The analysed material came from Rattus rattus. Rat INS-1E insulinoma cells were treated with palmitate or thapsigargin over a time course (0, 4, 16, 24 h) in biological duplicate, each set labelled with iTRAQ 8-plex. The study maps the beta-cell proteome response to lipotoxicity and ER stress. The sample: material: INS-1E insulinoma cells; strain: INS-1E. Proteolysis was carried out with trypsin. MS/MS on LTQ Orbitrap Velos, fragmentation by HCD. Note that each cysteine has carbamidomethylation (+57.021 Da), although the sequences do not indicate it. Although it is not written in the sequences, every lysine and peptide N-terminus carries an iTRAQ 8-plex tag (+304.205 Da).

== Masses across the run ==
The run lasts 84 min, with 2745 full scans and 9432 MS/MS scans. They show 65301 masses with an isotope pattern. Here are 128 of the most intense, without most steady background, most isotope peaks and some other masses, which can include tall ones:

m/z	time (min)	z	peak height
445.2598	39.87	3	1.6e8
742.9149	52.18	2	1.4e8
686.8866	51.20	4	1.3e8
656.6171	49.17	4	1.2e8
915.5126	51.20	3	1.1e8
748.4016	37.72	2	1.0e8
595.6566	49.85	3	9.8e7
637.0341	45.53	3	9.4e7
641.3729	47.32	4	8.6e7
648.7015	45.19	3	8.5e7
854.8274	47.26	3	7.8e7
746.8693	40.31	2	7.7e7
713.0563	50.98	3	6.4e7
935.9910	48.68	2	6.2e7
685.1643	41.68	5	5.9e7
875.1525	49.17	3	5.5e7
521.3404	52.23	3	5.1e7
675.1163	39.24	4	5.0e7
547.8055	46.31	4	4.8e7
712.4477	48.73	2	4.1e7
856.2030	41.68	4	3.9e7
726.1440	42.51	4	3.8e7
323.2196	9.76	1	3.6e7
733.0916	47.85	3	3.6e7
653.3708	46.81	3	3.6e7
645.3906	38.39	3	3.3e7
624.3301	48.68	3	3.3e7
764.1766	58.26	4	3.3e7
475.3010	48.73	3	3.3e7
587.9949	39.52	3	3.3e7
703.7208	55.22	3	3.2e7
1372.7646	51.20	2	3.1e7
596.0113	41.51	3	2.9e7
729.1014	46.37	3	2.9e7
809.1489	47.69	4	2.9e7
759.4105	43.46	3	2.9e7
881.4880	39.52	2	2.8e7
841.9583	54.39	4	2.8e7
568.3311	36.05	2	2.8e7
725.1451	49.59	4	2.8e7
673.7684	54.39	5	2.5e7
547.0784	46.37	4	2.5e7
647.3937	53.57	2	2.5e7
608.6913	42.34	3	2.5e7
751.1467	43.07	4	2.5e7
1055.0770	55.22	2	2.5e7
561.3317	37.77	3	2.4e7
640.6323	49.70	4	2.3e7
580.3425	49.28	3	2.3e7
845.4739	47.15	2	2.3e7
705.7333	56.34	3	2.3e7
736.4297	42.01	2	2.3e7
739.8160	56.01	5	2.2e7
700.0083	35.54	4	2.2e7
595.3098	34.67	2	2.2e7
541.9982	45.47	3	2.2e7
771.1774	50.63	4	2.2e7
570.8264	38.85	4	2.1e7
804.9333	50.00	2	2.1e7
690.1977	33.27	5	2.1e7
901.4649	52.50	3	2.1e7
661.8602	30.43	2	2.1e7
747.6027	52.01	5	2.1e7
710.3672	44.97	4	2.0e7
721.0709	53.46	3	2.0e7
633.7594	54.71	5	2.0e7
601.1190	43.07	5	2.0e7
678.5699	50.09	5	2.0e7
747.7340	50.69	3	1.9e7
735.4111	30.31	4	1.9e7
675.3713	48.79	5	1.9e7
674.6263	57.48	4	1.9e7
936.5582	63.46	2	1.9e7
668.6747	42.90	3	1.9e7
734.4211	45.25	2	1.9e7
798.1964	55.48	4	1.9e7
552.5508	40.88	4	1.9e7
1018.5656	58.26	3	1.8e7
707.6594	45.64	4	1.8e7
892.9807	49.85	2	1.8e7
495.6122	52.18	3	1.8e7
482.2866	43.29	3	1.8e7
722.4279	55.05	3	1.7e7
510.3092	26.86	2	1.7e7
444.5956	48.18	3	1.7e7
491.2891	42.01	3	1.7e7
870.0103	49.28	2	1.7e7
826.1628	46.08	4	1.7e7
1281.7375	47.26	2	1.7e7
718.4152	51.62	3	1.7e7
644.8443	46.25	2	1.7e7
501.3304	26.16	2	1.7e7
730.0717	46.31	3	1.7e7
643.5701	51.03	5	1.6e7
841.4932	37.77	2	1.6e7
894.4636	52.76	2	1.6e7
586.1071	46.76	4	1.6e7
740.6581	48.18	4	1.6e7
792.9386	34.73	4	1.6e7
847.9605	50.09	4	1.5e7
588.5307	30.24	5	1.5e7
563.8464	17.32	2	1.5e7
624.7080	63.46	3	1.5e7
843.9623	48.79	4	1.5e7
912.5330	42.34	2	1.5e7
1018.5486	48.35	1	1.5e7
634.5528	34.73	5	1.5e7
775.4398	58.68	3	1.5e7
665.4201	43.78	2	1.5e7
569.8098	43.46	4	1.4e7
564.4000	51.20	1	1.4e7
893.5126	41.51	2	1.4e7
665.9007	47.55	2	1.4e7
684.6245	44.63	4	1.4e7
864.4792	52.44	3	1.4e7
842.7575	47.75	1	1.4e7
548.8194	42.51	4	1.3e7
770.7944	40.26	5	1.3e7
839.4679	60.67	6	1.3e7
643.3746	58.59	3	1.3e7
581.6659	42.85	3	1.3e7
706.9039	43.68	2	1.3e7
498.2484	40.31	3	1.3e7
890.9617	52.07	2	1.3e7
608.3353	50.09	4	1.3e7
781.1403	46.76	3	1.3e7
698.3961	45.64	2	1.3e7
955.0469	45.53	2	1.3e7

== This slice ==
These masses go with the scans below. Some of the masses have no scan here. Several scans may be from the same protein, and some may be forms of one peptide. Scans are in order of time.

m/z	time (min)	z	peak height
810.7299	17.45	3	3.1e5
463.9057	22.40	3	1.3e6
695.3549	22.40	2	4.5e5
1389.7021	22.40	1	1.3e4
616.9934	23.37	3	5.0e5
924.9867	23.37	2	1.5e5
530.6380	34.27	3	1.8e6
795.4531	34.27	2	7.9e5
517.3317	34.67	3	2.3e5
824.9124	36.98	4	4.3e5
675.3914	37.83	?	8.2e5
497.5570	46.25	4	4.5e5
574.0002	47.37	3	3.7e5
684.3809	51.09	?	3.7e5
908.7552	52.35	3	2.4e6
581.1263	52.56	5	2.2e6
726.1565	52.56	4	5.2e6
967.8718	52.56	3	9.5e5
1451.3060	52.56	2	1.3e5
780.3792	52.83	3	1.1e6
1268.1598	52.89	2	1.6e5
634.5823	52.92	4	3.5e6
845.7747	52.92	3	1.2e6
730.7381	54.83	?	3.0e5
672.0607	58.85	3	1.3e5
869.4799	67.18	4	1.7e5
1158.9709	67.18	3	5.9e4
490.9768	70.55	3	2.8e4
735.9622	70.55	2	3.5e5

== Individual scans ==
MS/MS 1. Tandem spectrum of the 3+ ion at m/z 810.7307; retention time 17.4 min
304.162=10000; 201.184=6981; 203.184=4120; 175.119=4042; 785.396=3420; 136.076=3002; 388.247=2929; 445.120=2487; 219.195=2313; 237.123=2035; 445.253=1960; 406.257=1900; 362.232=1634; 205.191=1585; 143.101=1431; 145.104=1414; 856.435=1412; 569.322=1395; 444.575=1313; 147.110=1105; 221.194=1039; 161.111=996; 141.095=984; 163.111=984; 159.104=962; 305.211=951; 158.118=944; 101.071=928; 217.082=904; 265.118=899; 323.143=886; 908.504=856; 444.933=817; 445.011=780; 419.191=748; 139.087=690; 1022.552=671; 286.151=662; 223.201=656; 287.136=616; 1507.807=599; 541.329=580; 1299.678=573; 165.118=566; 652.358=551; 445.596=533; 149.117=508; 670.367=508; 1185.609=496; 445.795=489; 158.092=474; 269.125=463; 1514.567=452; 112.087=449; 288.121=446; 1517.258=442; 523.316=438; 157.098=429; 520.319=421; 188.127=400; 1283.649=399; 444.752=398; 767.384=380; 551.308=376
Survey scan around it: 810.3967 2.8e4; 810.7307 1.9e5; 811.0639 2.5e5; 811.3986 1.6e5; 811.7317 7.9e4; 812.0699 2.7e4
Peptide candidates:
1. TYTDAM[+15.9949]QNYNGKDER	99%
Annotated peaks:
175.119: y1 +R
304.162: y2 +E
419.191: y3 +D
908.504: y5 +GK
1022.552: y6 +N
1185.609: y7 +Y
1299.678: y8 +N
406.257: b1 +T
569.322: b2 +Y
670.367: b3 +T
785.396: b4 +D
856.435: b5 +A
158.092: y1-NH3
286.151: y2-H2O
287.136: y2-NH3
551.308: b2-H2O
652.358: b3-H2O
767.384: b4-H2O
541.329: a2
288.121: internal-TDA
101.071: imm. Q
112.087: imm. R-NH3
136.076: imm. Y
305.211: whole tag

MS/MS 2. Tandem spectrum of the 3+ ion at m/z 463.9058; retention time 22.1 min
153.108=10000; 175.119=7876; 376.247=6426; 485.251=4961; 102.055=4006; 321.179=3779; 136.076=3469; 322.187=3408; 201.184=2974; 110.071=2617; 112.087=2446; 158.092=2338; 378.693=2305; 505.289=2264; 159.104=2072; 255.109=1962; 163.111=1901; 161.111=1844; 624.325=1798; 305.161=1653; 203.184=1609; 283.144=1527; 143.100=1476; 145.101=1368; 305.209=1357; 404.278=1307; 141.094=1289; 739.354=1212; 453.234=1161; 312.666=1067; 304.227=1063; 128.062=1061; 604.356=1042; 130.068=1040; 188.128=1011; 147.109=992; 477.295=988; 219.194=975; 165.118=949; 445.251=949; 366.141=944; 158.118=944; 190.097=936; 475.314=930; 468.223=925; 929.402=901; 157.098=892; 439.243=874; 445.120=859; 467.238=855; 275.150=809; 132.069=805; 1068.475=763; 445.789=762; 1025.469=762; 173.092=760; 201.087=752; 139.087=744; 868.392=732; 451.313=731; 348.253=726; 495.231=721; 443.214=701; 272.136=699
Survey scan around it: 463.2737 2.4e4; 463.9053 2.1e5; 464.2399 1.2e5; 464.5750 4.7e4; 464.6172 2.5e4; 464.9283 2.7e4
Peptide candidates:
1. AEEDRYFR	99%
Annotated peaks:
175.119: y1 +R
322.187: y2 +F
485.251: y3 +Y
321.179: y4++ +R
378.693: y5++ +D
443.214: y6++ +E
376.247: b1 +A
505.289: b2 +E
453.234: b5++ +EDR
158.092: y1-NH3
305.161: y2-NH3
467.238: y3-H2O
468.223: y3-NH3
624.325: y4-NH3
312.666: y4-NH3++
739.354: y5-NH3
868.392: y6-NH3
348.253: a1
477.295: a2
272.136: internal-DR
102.055: imm. E
112.087: imm. R-NH3
136.076: imm. Y
305.209: whole tag

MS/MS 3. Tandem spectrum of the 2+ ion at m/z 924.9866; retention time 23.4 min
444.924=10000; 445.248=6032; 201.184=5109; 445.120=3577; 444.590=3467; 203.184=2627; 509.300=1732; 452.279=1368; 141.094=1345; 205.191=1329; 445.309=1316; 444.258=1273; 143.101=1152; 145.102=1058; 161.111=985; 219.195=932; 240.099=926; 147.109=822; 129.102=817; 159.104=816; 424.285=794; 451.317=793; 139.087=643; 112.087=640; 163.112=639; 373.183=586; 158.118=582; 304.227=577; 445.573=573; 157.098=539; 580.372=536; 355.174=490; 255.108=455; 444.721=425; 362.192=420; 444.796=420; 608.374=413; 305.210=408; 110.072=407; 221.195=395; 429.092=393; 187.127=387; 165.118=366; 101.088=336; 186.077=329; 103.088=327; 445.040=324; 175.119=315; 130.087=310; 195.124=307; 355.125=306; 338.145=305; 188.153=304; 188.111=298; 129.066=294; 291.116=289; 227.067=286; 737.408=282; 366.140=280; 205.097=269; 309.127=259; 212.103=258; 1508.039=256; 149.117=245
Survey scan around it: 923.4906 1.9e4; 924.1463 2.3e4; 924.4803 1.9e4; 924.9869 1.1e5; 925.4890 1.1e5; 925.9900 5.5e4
Peptide candidates:
1. FGVEQDRM[+15.9949]DK	90%
Annotated peaks:
451.317: y1 +K
452.279: b1 +F
509.300: b2 +G
608.374: b3 +V
737.408: b4 +E
424.285: a1
580.372: a3
112.087: imm. R-NH3
305.210: whole tag

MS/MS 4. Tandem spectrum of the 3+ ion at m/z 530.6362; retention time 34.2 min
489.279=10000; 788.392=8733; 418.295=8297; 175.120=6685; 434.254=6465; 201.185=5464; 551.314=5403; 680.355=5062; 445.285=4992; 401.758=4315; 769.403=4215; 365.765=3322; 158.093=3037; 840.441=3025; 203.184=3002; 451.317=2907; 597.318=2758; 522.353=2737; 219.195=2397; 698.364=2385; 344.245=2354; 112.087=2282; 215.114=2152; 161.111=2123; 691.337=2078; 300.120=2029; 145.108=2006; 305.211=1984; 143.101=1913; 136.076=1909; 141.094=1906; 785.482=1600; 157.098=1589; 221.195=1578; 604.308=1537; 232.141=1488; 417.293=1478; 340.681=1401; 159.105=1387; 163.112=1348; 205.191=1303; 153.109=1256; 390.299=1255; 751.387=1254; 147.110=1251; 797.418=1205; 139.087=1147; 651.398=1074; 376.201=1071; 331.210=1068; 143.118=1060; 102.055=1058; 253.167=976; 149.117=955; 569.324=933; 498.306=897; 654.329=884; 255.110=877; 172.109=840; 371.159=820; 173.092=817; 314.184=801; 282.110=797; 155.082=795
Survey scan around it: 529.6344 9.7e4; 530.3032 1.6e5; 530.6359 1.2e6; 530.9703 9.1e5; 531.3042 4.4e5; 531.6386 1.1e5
Peptide candidates:
1. LLRDPSDASVGR	99%
Annotated peaks:
175.120: y1 +R
232.141: y2 +G
331.210: y3 +V
489.279: y5 +AS
604.308: y6 +D
691.337: y7 +S
788.392: y8 +P
418.295: b1 +L
344.245: b3++ +LR
401.758: b4++ +D
551.314: b7++ +PSD
158.093: y1-NH3
215.114: y2-NH3
314.184: y3-NH3
785.482: b4-NH3
390.299: a1
282.110: internal-DPS-H2O
300.120: internal-DPS
371.159: internal-PSDA
112.087: imm. R-NH3
305.211: whole tag
Likely also present: EYTAAVEAK (3+, m/z 530.64): y1 451.317, y2 522.353, b2 597.318, y3 651.398, b3 698.364, b4 769.403, b5 840.441

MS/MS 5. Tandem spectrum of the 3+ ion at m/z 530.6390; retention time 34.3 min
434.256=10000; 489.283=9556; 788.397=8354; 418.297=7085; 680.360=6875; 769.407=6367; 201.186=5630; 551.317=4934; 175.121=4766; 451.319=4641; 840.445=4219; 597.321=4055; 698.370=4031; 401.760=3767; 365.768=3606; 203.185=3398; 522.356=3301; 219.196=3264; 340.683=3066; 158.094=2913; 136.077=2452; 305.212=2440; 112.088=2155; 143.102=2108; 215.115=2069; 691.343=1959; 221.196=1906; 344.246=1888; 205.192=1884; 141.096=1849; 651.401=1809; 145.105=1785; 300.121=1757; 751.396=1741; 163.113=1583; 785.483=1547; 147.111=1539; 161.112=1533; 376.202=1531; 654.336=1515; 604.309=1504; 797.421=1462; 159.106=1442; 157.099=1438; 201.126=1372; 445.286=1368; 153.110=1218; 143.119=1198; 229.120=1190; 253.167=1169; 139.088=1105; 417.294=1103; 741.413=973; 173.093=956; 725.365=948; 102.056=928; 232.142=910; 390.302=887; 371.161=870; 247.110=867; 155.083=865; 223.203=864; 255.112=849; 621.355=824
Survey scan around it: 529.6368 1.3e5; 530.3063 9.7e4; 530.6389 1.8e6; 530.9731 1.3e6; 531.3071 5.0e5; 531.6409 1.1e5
The same precursor as scan 4 and at about the same time. Recurring here: scan 4's b4++, b7++, y1, y2, y5, y6, y7 and y8.
Peptide candidates:
1. LLRDPSDASVGR	90%
Annotated peaks:
175.121: y1 +R
232.142: y2 +G
489.283: y5 +ASV
604.309: y6 +D
691.343: y7 +S
788.397: y8 +P
418.297: b1 +L
344.246: b3++ +LR
401.760: b4++ +D
551.317: b7++ +PSD
158.094: y1-NH3
215.115: y2-NH3
785.483: b4-NH3
621.355: b9-H2O++
390.302: a1
300.121: internal-DPS
371.161: internal-PSDA
112.088: imm. R-NH3
305.212: whole tag
Likely also present: EYTAAVEAK (3+, m/z 530.64): y1 451.319, y2 522.356, b2 597.321, y3 651.401, b3 698.370, b4 769.407, b5 840.445

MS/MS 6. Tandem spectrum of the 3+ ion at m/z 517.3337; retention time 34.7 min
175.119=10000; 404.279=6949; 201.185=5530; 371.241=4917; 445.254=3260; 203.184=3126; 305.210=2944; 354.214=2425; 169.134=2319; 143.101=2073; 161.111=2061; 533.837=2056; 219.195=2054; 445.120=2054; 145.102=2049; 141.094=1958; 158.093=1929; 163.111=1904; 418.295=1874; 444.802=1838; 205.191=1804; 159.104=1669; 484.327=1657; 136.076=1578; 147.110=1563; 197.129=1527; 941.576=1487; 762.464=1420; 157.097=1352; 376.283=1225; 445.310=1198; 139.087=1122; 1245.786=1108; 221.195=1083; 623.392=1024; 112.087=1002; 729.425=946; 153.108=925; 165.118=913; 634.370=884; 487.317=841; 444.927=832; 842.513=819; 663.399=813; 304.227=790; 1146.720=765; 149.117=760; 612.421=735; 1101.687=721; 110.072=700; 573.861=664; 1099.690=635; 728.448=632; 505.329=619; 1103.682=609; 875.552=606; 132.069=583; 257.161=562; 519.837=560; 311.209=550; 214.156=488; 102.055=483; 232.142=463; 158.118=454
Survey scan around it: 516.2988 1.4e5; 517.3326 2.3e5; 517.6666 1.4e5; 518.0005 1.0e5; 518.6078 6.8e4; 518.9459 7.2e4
Peptide candidates:
1. VTEKIPVR	99%
Annotated peaks:
175.119: y1 +R
371.241: y3 +PV
484.327: y4 +I
1146.720: y7 +TEK
573.861: y7++
404.279: b1 +V
505.329: b2 +T
634.370: b3 +E
533.837: b4++ +K
158.093: y1-NH3
257.161: y2-NH3
354.214: y3-NH3
487.317: b2-H2O
376.283: a1
663.399: internal-TEK
102.055: imm. E
112.087: imm. R-NH3
305.210: whole tag

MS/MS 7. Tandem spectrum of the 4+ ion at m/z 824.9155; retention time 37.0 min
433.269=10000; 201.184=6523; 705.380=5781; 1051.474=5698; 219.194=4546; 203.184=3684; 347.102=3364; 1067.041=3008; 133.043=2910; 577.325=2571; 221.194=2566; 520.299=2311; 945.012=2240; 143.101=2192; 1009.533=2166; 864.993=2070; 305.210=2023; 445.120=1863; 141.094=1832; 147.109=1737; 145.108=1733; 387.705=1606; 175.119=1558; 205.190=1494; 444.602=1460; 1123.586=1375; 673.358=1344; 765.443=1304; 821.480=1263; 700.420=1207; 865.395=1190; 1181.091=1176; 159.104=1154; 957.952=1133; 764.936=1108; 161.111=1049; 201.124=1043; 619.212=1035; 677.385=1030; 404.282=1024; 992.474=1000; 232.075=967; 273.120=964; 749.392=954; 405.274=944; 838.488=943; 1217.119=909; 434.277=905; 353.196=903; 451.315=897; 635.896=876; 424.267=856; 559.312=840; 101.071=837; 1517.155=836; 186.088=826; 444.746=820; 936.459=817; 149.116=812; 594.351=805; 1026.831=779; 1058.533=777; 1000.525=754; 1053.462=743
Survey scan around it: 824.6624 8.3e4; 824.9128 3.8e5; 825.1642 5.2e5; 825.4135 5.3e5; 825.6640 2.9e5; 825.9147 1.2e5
Peptide candidates:
1. QSGQCADIDECSLEEKACKR	99%
Annotated peaks:
175.119: y1 +R
838.488: y4 +ACK
635.896: y5++ +K
424.267: y5+++
700.420: y6++ +E
764.936: y7++ +E
821.480: y8++ +L
864.993: y9++ +S
945.012: y10++ +C
1009.533: y11++ +E
673.358: y11+++
1067.041: y12++ +D
1123.586: y13++ +I
749.392: y13+++
1181.091: y14++ +D
433.269: b1 +Q
520.299: b2 +S
577.325: b3 +G
705.380: b4 +Q
936.459: b6 +CA
1051.474: b7 +D
1000.525: y11-H2O++
1058.533: y12-NH3++
559.312: b3-H2O
405.274: a1
677.385: a4
186.088: internal-GQ
201.124: internal-SL
232.075: internal-CA
273.120: internal-SGQ
347.102: internal-CAD
101.071: imm. Q
133.043: imm. C(cam)
305.210: whole tag
434.277: b1 iso1
765.443: y7++ iso1

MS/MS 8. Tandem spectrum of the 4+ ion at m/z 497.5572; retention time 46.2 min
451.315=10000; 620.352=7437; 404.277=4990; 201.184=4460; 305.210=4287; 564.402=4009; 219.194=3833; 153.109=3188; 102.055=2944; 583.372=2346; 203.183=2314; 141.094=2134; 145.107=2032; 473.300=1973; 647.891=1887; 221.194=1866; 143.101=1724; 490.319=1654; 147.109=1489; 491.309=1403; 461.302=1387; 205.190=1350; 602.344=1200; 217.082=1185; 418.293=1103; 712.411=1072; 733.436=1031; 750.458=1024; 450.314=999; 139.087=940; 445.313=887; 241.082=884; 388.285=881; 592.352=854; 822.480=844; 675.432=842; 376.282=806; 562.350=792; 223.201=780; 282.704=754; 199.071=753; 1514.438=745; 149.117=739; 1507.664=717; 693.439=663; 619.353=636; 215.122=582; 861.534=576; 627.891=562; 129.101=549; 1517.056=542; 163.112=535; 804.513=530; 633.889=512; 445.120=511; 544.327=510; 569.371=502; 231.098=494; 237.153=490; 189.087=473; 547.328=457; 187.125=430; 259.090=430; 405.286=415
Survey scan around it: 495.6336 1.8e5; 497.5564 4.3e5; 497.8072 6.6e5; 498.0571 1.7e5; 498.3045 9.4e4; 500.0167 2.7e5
Peptide candidates:
1. VSELKEELK	98%
Annotated peaks:
451.315: y1 +K
564.402: y2 +L
282.704: y2++
693.439: y3 +E
822.480: y4 +E
627.891: y5++ +K
404.277: b1 +V
491.309: b2 +S
620.352: b3 +E
733.436: b4 +L
583.372: b5++ +K
647.891: b6++ +E
712.411: b7++ +E
675.432: y3-H2O
473.300: b2-H2O
602.344: b3-H2O
376.282: a1
592.352: a3
189.087: internal-SE-CO
199.071: internal-SE-H2O
217.082: internal-SE
231.098: internal-EE-CO
241.082: internal-EE-H2O
259.090: internal-EE
562.350: internal-KE
102.055: imm. E
305.210: whole tag
405.286: b1 iso1

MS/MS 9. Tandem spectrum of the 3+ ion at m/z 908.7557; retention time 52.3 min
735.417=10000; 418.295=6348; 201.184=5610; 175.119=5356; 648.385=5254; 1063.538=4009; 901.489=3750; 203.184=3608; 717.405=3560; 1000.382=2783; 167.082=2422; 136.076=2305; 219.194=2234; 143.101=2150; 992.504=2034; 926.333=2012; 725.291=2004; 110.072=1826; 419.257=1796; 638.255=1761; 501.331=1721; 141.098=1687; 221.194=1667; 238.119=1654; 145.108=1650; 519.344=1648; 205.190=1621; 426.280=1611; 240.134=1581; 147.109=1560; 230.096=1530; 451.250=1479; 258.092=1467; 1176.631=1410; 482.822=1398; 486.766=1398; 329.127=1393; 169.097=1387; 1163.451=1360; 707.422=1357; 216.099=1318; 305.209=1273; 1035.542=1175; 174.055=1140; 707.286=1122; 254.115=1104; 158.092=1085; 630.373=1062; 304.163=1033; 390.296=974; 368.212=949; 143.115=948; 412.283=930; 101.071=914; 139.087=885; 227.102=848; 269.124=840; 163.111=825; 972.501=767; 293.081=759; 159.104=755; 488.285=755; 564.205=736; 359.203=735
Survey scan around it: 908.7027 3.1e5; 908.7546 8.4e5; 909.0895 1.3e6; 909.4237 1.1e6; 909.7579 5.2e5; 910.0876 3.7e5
Peptide candidates: unknown

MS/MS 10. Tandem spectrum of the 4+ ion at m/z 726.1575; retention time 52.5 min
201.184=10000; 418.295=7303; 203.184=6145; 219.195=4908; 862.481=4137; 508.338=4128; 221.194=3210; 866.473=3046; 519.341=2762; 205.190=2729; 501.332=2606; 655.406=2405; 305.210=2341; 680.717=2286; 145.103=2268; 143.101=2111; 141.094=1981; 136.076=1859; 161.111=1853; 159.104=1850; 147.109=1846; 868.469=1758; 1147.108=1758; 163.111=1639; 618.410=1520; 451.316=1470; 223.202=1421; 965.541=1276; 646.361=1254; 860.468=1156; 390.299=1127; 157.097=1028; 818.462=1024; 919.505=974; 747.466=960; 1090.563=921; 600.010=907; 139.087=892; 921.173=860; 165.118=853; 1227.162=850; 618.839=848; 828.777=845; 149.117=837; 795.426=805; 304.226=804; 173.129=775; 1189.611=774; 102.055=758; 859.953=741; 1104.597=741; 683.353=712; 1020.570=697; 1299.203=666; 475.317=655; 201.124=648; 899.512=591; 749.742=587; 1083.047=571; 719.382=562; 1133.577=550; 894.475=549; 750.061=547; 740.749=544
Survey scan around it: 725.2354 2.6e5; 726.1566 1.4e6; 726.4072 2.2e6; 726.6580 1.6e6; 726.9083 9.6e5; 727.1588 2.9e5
Peptide candidates:
1. LTVEDLEKERDFYFGK	99%
Annotated peaks:
451.316: y1 +K
508.338: y2 +G
655.406: y3 +F
818.462: y4 +Y
965.541: y5 +F
618.839: y7++ +RD
683.353: y8++ +E
899.512: y9++ +K
600.010: y9+++
1020.570: y11++ +LE
680.717: y11+++
828.777: y15+++
418.295: b1 +L
519.341: b2 +T
618.410: b3 +V
747.466: b4 +E
862.481: b5 +D
1104.597: b7 +LE
646.361: b11+++
749.742: b13+++ +FY
501.332: b2-H2O
390.299: a1
102.055: imm. E
136.076: imm. Y
305.210: whole tag

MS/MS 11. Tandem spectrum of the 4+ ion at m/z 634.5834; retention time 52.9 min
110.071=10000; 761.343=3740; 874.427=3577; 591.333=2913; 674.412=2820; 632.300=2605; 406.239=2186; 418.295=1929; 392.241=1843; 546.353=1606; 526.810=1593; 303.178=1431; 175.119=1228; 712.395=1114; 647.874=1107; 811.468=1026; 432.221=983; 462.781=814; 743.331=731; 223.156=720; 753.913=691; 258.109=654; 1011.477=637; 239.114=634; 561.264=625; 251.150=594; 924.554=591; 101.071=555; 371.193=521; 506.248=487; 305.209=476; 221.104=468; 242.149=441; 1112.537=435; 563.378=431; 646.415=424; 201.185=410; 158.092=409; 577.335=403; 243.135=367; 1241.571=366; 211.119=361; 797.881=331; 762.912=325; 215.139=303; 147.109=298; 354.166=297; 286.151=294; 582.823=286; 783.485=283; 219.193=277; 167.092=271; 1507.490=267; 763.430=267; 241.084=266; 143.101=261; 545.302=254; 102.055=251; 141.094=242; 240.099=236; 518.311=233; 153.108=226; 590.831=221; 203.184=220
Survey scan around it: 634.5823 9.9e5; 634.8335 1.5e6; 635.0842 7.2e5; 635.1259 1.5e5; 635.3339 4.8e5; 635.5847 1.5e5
Peptide candidates:
1. LQQHIQELETHLEAEEGAR	99%
Annotated peaks:
175.119: y1 +R
303.178: y3 +GA
432.221: y4 +E
561.264: y5 +E
632.300: y6 +A
761.343: y7 +E
874.427: y8 +L
1011.477: y9 +H
506.248: y9++
1112.537: y10 +T
1241.571: y11 +E
418.295: b1 +L
546.353: b2 +Q
674.412: b3 +Q
811.468: b4 +H
406.239: b4++
924.554: b5 +I
462.781: b5++
526.810: b6++ +Q
591.333: b7++ +E
647.874: b8++ +L
712.395: b9++ +E
762.912: b10++ +T
158.092: y1-NH3
286.151: y3-NH3
743.331: y7-H2O
797.881: y14-NH3++
582.823: b7-NH3++
753.913: b10-H2O++
646.415: a3
783.485: a4
211.119: internal-TH-CO
215.139: internal-EL-CO
221.104: internal-TH-H2O
223.156: internal-HI-CO
239.114: internal-TH
240.099: internal-QE-H2O
242.149: internal-IQ
243.135: internal-EL
251.150: internal-HI
258.109: internal-QE
371.193: internal-IQE
101.071: imm. Q
102.055: imm. E
110.071: imm. H
305.209: whole tag

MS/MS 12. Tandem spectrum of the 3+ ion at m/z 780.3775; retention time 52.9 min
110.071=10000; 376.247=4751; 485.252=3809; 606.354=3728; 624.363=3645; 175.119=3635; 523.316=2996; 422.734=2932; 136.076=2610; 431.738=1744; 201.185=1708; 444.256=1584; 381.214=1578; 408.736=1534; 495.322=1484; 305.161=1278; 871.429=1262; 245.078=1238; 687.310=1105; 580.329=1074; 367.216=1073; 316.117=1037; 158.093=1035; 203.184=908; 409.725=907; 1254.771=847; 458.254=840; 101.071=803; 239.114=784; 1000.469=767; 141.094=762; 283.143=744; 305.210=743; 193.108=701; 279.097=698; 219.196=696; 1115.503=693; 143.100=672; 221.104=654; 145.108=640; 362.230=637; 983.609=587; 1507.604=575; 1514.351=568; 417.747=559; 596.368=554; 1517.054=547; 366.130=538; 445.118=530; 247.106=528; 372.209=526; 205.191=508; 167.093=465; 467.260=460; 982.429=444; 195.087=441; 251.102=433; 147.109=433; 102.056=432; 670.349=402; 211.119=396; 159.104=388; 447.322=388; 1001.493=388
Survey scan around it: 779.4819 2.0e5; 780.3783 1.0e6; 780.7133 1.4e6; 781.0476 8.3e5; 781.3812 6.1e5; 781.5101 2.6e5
Peptide candidates:
1. AFTHTAQYDEAISDYFR	99%
Annotated peaks:
175.119: y1 +R
485.252: y3 +YF
687.310: y5 +SD
871.429: y7 +AI
1000.469: y8 +E
1115.503: y9 +D
982.429: y16++
376.247: b1 +A
523.316: b2 +F
624.363: b3 +T
381.214: b4++ +H
431.738: b5++ +T
467.260: b6++ +A
158.093: y1-NH3
305.161: y2-NH3
606.354: b3-H2O
372.209: b4-H2O++
422.734: b5-H2O++
458.254: b6-H2O++
495.322: a2
596.368: a3
211.119: internal-TH-CO
221.104: internal-TH-H2O
239.114: internal-TH
245.078: internal-DE
251.102: internal-YD-CO
279.097: internal-YD
316.117: internal-DEA
366.130: internal-SDY
101.071: imm. Q
102.056: imm. E
110.071: imm. H
136.076: imm. Y
305.210: whole tag

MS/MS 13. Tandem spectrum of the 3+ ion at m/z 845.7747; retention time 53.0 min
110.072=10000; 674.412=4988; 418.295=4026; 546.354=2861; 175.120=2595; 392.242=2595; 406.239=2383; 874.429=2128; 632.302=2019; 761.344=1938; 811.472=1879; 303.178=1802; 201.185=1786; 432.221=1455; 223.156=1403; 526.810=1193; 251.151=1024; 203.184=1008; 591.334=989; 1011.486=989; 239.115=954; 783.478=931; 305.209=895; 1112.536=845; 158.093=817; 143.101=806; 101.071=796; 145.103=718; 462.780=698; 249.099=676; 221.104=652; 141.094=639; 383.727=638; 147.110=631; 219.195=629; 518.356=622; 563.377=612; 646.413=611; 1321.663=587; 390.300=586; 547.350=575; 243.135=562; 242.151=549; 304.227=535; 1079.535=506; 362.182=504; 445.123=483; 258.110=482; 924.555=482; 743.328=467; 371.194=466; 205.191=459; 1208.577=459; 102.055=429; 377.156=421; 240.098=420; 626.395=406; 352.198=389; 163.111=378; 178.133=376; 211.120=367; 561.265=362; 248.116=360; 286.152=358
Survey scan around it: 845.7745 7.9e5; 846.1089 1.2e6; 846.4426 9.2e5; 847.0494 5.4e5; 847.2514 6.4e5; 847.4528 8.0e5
The same neutral mass as scan 11, in a different charge state and at about the same time. Recurring here: scan 11's y3, y4, y5, y6, y7, y8, y9 and y10.
Peptide candidates:
1. LQQHIQELETHLEAEEGAR	99%
Annotated peaks:
175.120: y1 +R
303.178: y3 +GA
432.221: y4 +E
561.265: y5 +E
632.302: y6 +A
761.344: y7 +E
874.429: y8 +L
1011.486: y9 +H
1112.536: y10 +T
418.295: b1 +L
546.354: b2 +Q
674.412: b3 +Q
811.472: b4 +H
406.239: b4++
924.555: b5 +I
462.780: b5++
526.810: b6++ +Q
591.334: b7++ +E
158.093: y1-NH3
286.152: y3-NH3
743.328: y7-H2O
390.300: a1
518.356: a2
646.413: a3
783.478: a4
211.120: internal-TH-CO
221.104: internal-TH-H2O
223.156: internal-HI-CO
239.115: internal-TH
240.098: internal-QE-H2O
242.151: internal-IQ
243.135: internal-EL
251.151: internal-HI
258.110: internal-QE
352.198: internal-THL
371.194: internal-IQE
101.071: imm. Q
102.055: imm. E
110.072: imm. H
305.209: whole tag
547.350: b2 iso1

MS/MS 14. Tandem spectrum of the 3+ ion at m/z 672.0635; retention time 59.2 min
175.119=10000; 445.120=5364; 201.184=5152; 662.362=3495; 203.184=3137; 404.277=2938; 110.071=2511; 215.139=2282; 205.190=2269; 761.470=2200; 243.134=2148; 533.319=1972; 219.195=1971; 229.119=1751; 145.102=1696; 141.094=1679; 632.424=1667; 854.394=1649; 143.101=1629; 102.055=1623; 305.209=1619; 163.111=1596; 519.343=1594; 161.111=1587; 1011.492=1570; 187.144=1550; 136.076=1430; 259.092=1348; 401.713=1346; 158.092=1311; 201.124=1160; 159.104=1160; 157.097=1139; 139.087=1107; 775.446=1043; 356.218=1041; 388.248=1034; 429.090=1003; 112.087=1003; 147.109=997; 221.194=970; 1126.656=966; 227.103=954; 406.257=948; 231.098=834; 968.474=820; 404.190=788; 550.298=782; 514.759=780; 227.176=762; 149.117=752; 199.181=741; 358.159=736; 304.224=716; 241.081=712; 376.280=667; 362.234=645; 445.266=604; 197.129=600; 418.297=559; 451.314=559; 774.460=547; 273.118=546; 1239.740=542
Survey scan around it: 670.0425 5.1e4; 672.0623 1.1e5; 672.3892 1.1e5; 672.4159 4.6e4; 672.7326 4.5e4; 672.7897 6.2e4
Peptide candidates:
1. VEEILSGKLFDR	99%
Annotated peaks:
175.119: y1 +R
550.298: y4 +LFD
1126.656: y7 +SGK
1239.740: y8 +L
404.277: b1 +V
533.319: b2 +E
662.362: b3 +E
775.446: b4 +I
158.092: y1-NH3
273.118: y2-NH3
376.280: a1
356.218: internal-EIL
102.055: imm. E
112.087: imm. R-NH3
305.209: whole tag

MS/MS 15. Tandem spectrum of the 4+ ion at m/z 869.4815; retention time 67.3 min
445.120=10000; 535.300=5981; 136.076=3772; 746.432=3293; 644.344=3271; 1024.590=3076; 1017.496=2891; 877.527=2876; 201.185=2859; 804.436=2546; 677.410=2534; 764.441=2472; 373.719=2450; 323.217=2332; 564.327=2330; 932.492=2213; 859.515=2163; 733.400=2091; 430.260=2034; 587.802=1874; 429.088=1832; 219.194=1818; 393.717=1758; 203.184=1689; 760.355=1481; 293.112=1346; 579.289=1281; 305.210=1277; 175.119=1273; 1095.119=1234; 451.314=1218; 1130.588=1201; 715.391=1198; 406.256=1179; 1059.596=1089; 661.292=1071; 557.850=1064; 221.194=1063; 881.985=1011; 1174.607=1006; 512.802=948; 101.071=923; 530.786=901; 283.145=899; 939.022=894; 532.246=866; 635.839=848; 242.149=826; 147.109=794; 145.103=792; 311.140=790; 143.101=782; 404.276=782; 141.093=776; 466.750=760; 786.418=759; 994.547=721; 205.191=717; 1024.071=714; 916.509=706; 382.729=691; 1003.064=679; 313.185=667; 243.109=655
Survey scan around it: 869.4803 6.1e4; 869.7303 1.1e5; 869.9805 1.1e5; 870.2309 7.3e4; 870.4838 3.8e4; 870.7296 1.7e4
Peptide candidates:
1. TEPTAQQNLALQLAEKLGSLVENNER	99%
Annotated peaks:
175.119: y1 +R
532.246: y4 +NNE
661.292: y5 +E
760.355: y6 +V
1017.496: y9 +GSL
1130.588: y10 +L
881.985: y13++ +AEK
406.256: b1 +T
535.300: b2 +E
733.400: b4 +PT
804.436: b5 +A
932.492: b6 +Q
1174.607: b8 +QN
715.391: b4-H2O
786.418: b5-H2O
313.185: internal-ALQ
101.071: imm. Q
305.210: whole tag

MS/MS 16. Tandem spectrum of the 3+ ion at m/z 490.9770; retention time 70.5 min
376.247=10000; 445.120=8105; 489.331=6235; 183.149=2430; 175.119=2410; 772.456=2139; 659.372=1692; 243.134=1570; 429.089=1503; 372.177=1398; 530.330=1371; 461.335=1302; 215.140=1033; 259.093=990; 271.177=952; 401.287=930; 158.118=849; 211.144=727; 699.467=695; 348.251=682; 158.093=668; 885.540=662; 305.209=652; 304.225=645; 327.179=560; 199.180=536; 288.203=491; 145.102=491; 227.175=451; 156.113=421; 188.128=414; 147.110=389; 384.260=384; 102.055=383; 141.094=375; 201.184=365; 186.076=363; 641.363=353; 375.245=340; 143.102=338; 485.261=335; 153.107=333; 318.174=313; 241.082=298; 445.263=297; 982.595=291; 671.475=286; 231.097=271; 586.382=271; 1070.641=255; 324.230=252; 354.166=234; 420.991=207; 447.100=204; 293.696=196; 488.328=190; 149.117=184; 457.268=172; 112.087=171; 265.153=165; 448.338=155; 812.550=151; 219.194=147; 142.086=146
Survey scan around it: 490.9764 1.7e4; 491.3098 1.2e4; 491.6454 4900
Peptide candidates:
1. ALPILEELLR	99%
Annotated peaks:
175.119: y1 +R
288.203: y2 +L
401.287: y3 +L
530.330: y4 +E
659.372: y5 +E
772.456: y6 +L
885.540: y7 +I
982.595: y8 +P
376.247: b1 +A
489.331: b2 +L
586.382: b3 +P
699.467: b4 +I
812.550: b5 +L
1070.641: b7 +EE
158.093: y1-NH3
271.177: y2-NH3
384.260: y3-NH3
641.363: y5-H2O
348.251: a1
461.335: a2
671.475: a4
183.149: internal-LP-CO
199.180: internal-IL-CO
211.144: internal-LP
215.140: internal-LE-CO
227.175: internal-IL
231.097: internal-EE-CO
241.082: internal-EE-H2O
243.134: internal-LE
259.093: internal-EE
324.230: internal-LPI
354.166: internal-LEE-H2O
372.177: internal-LEE
485.261: internal-ILEE
102.055: imm. E
112.087: imm. R-NH3
305.209: whole tag

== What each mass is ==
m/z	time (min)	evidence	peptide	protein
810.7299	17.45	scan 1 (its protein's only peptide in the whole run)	TYTDAM[+15.9949]QNYNGKDER	Tspan7 (rests on one peptide)
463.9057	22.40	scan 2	AEEDRYFR	Atp5if1
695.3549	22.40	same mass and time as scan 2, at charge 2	AEEDRYFR	Atp5if1
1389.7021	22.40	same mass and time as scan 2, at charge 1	AEEDRYFR	Atp5if1
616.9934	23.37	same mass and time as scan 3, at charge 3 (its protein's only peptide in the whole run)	FGVEQDRM[+15.9949]DK	Cttn (rests on one peptide)
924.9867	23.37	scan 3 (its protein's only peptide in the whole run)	FGVEQDRM[+15.9949]DK	Cttn (rests on one peptide)
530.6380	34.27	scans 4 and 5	LLRDPSDASVGR	Chgb
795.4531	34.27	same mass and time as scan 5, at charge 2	LLRDPSDASVGR	Chgb
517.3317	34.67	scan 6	VTEKIPVR	Hnrnpu
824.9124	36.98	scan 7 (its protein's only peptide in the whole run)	QSGQCADIDECSLEEKACKR	Creld2 (rests on one peptide)
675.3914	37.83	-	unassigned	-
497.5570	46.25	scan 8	VSELKEELK	Hnrnpu
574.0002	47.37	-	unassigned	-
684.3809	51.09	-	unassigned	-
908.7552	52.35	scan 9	unassigned	-
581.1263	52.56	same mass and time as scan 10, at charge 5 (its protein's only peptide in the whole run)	LTVEDLEKERDFYFGK	Mapre1 (rests on one peptide)
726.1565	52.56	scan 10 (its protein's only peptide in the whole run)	LTVEDLEKERDFYFGK	Mapre1 (rests on one peptide)
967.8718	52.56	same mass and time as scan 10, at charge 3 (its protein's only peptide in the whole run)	LTVEDLEKERDFYFGK	Mapre1 (rests on one peptide)
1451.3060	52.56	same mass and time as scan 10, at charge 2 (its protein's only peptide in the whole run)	LTVEDLEKERDFYFGK	Mapre1 (rests on one peptide)
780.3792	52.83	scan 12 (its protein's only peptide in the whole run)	AFTHTAQYDEAISDYFR	Atic (rests on one peptide)
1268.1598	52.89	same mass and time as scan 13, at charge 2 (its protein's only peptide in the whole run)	LQQHIQELETHLEAEEGAR	Myh14 (rests on one peptide)
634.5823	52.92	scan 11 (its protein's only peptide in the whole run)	LQQHIQELETHLEAEEGAR	Myh14 (rests on one peptide)
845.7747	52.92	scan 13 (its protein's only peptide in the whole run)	LQQHIQELETHLEAEEGAR	Myh14 (rests on one peptide)
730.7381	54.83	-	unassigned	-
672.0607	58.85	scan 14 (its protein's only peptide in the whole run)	VEEILSGKLFDR	Far1 (rests on one peptide)
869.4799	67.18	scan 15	TEPTAQQNLALQLAEKLGSLVENNER	Eif3c
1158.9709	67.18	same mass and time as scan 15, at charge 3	TEPTAQQNLALQLAEKLGSLVENNER	Eif3c
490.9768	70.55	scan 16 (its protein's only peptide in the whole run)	ALPILEELLR	Tmtc3 (rests on one peptide)
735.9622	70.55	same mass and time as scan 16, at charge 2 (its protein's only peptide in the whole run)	ALPILEELLR	Tmtc3 (rests on one peptide)

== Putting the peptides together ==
- Scans 6 and 8: 2 peptides of Heterogeneous nuclear ribonucleoprotein U (Hnrnpu, Q6IMY8, Rattus norvegicus). These scans cover residues 13-21 and 314-321 of its 798 residues.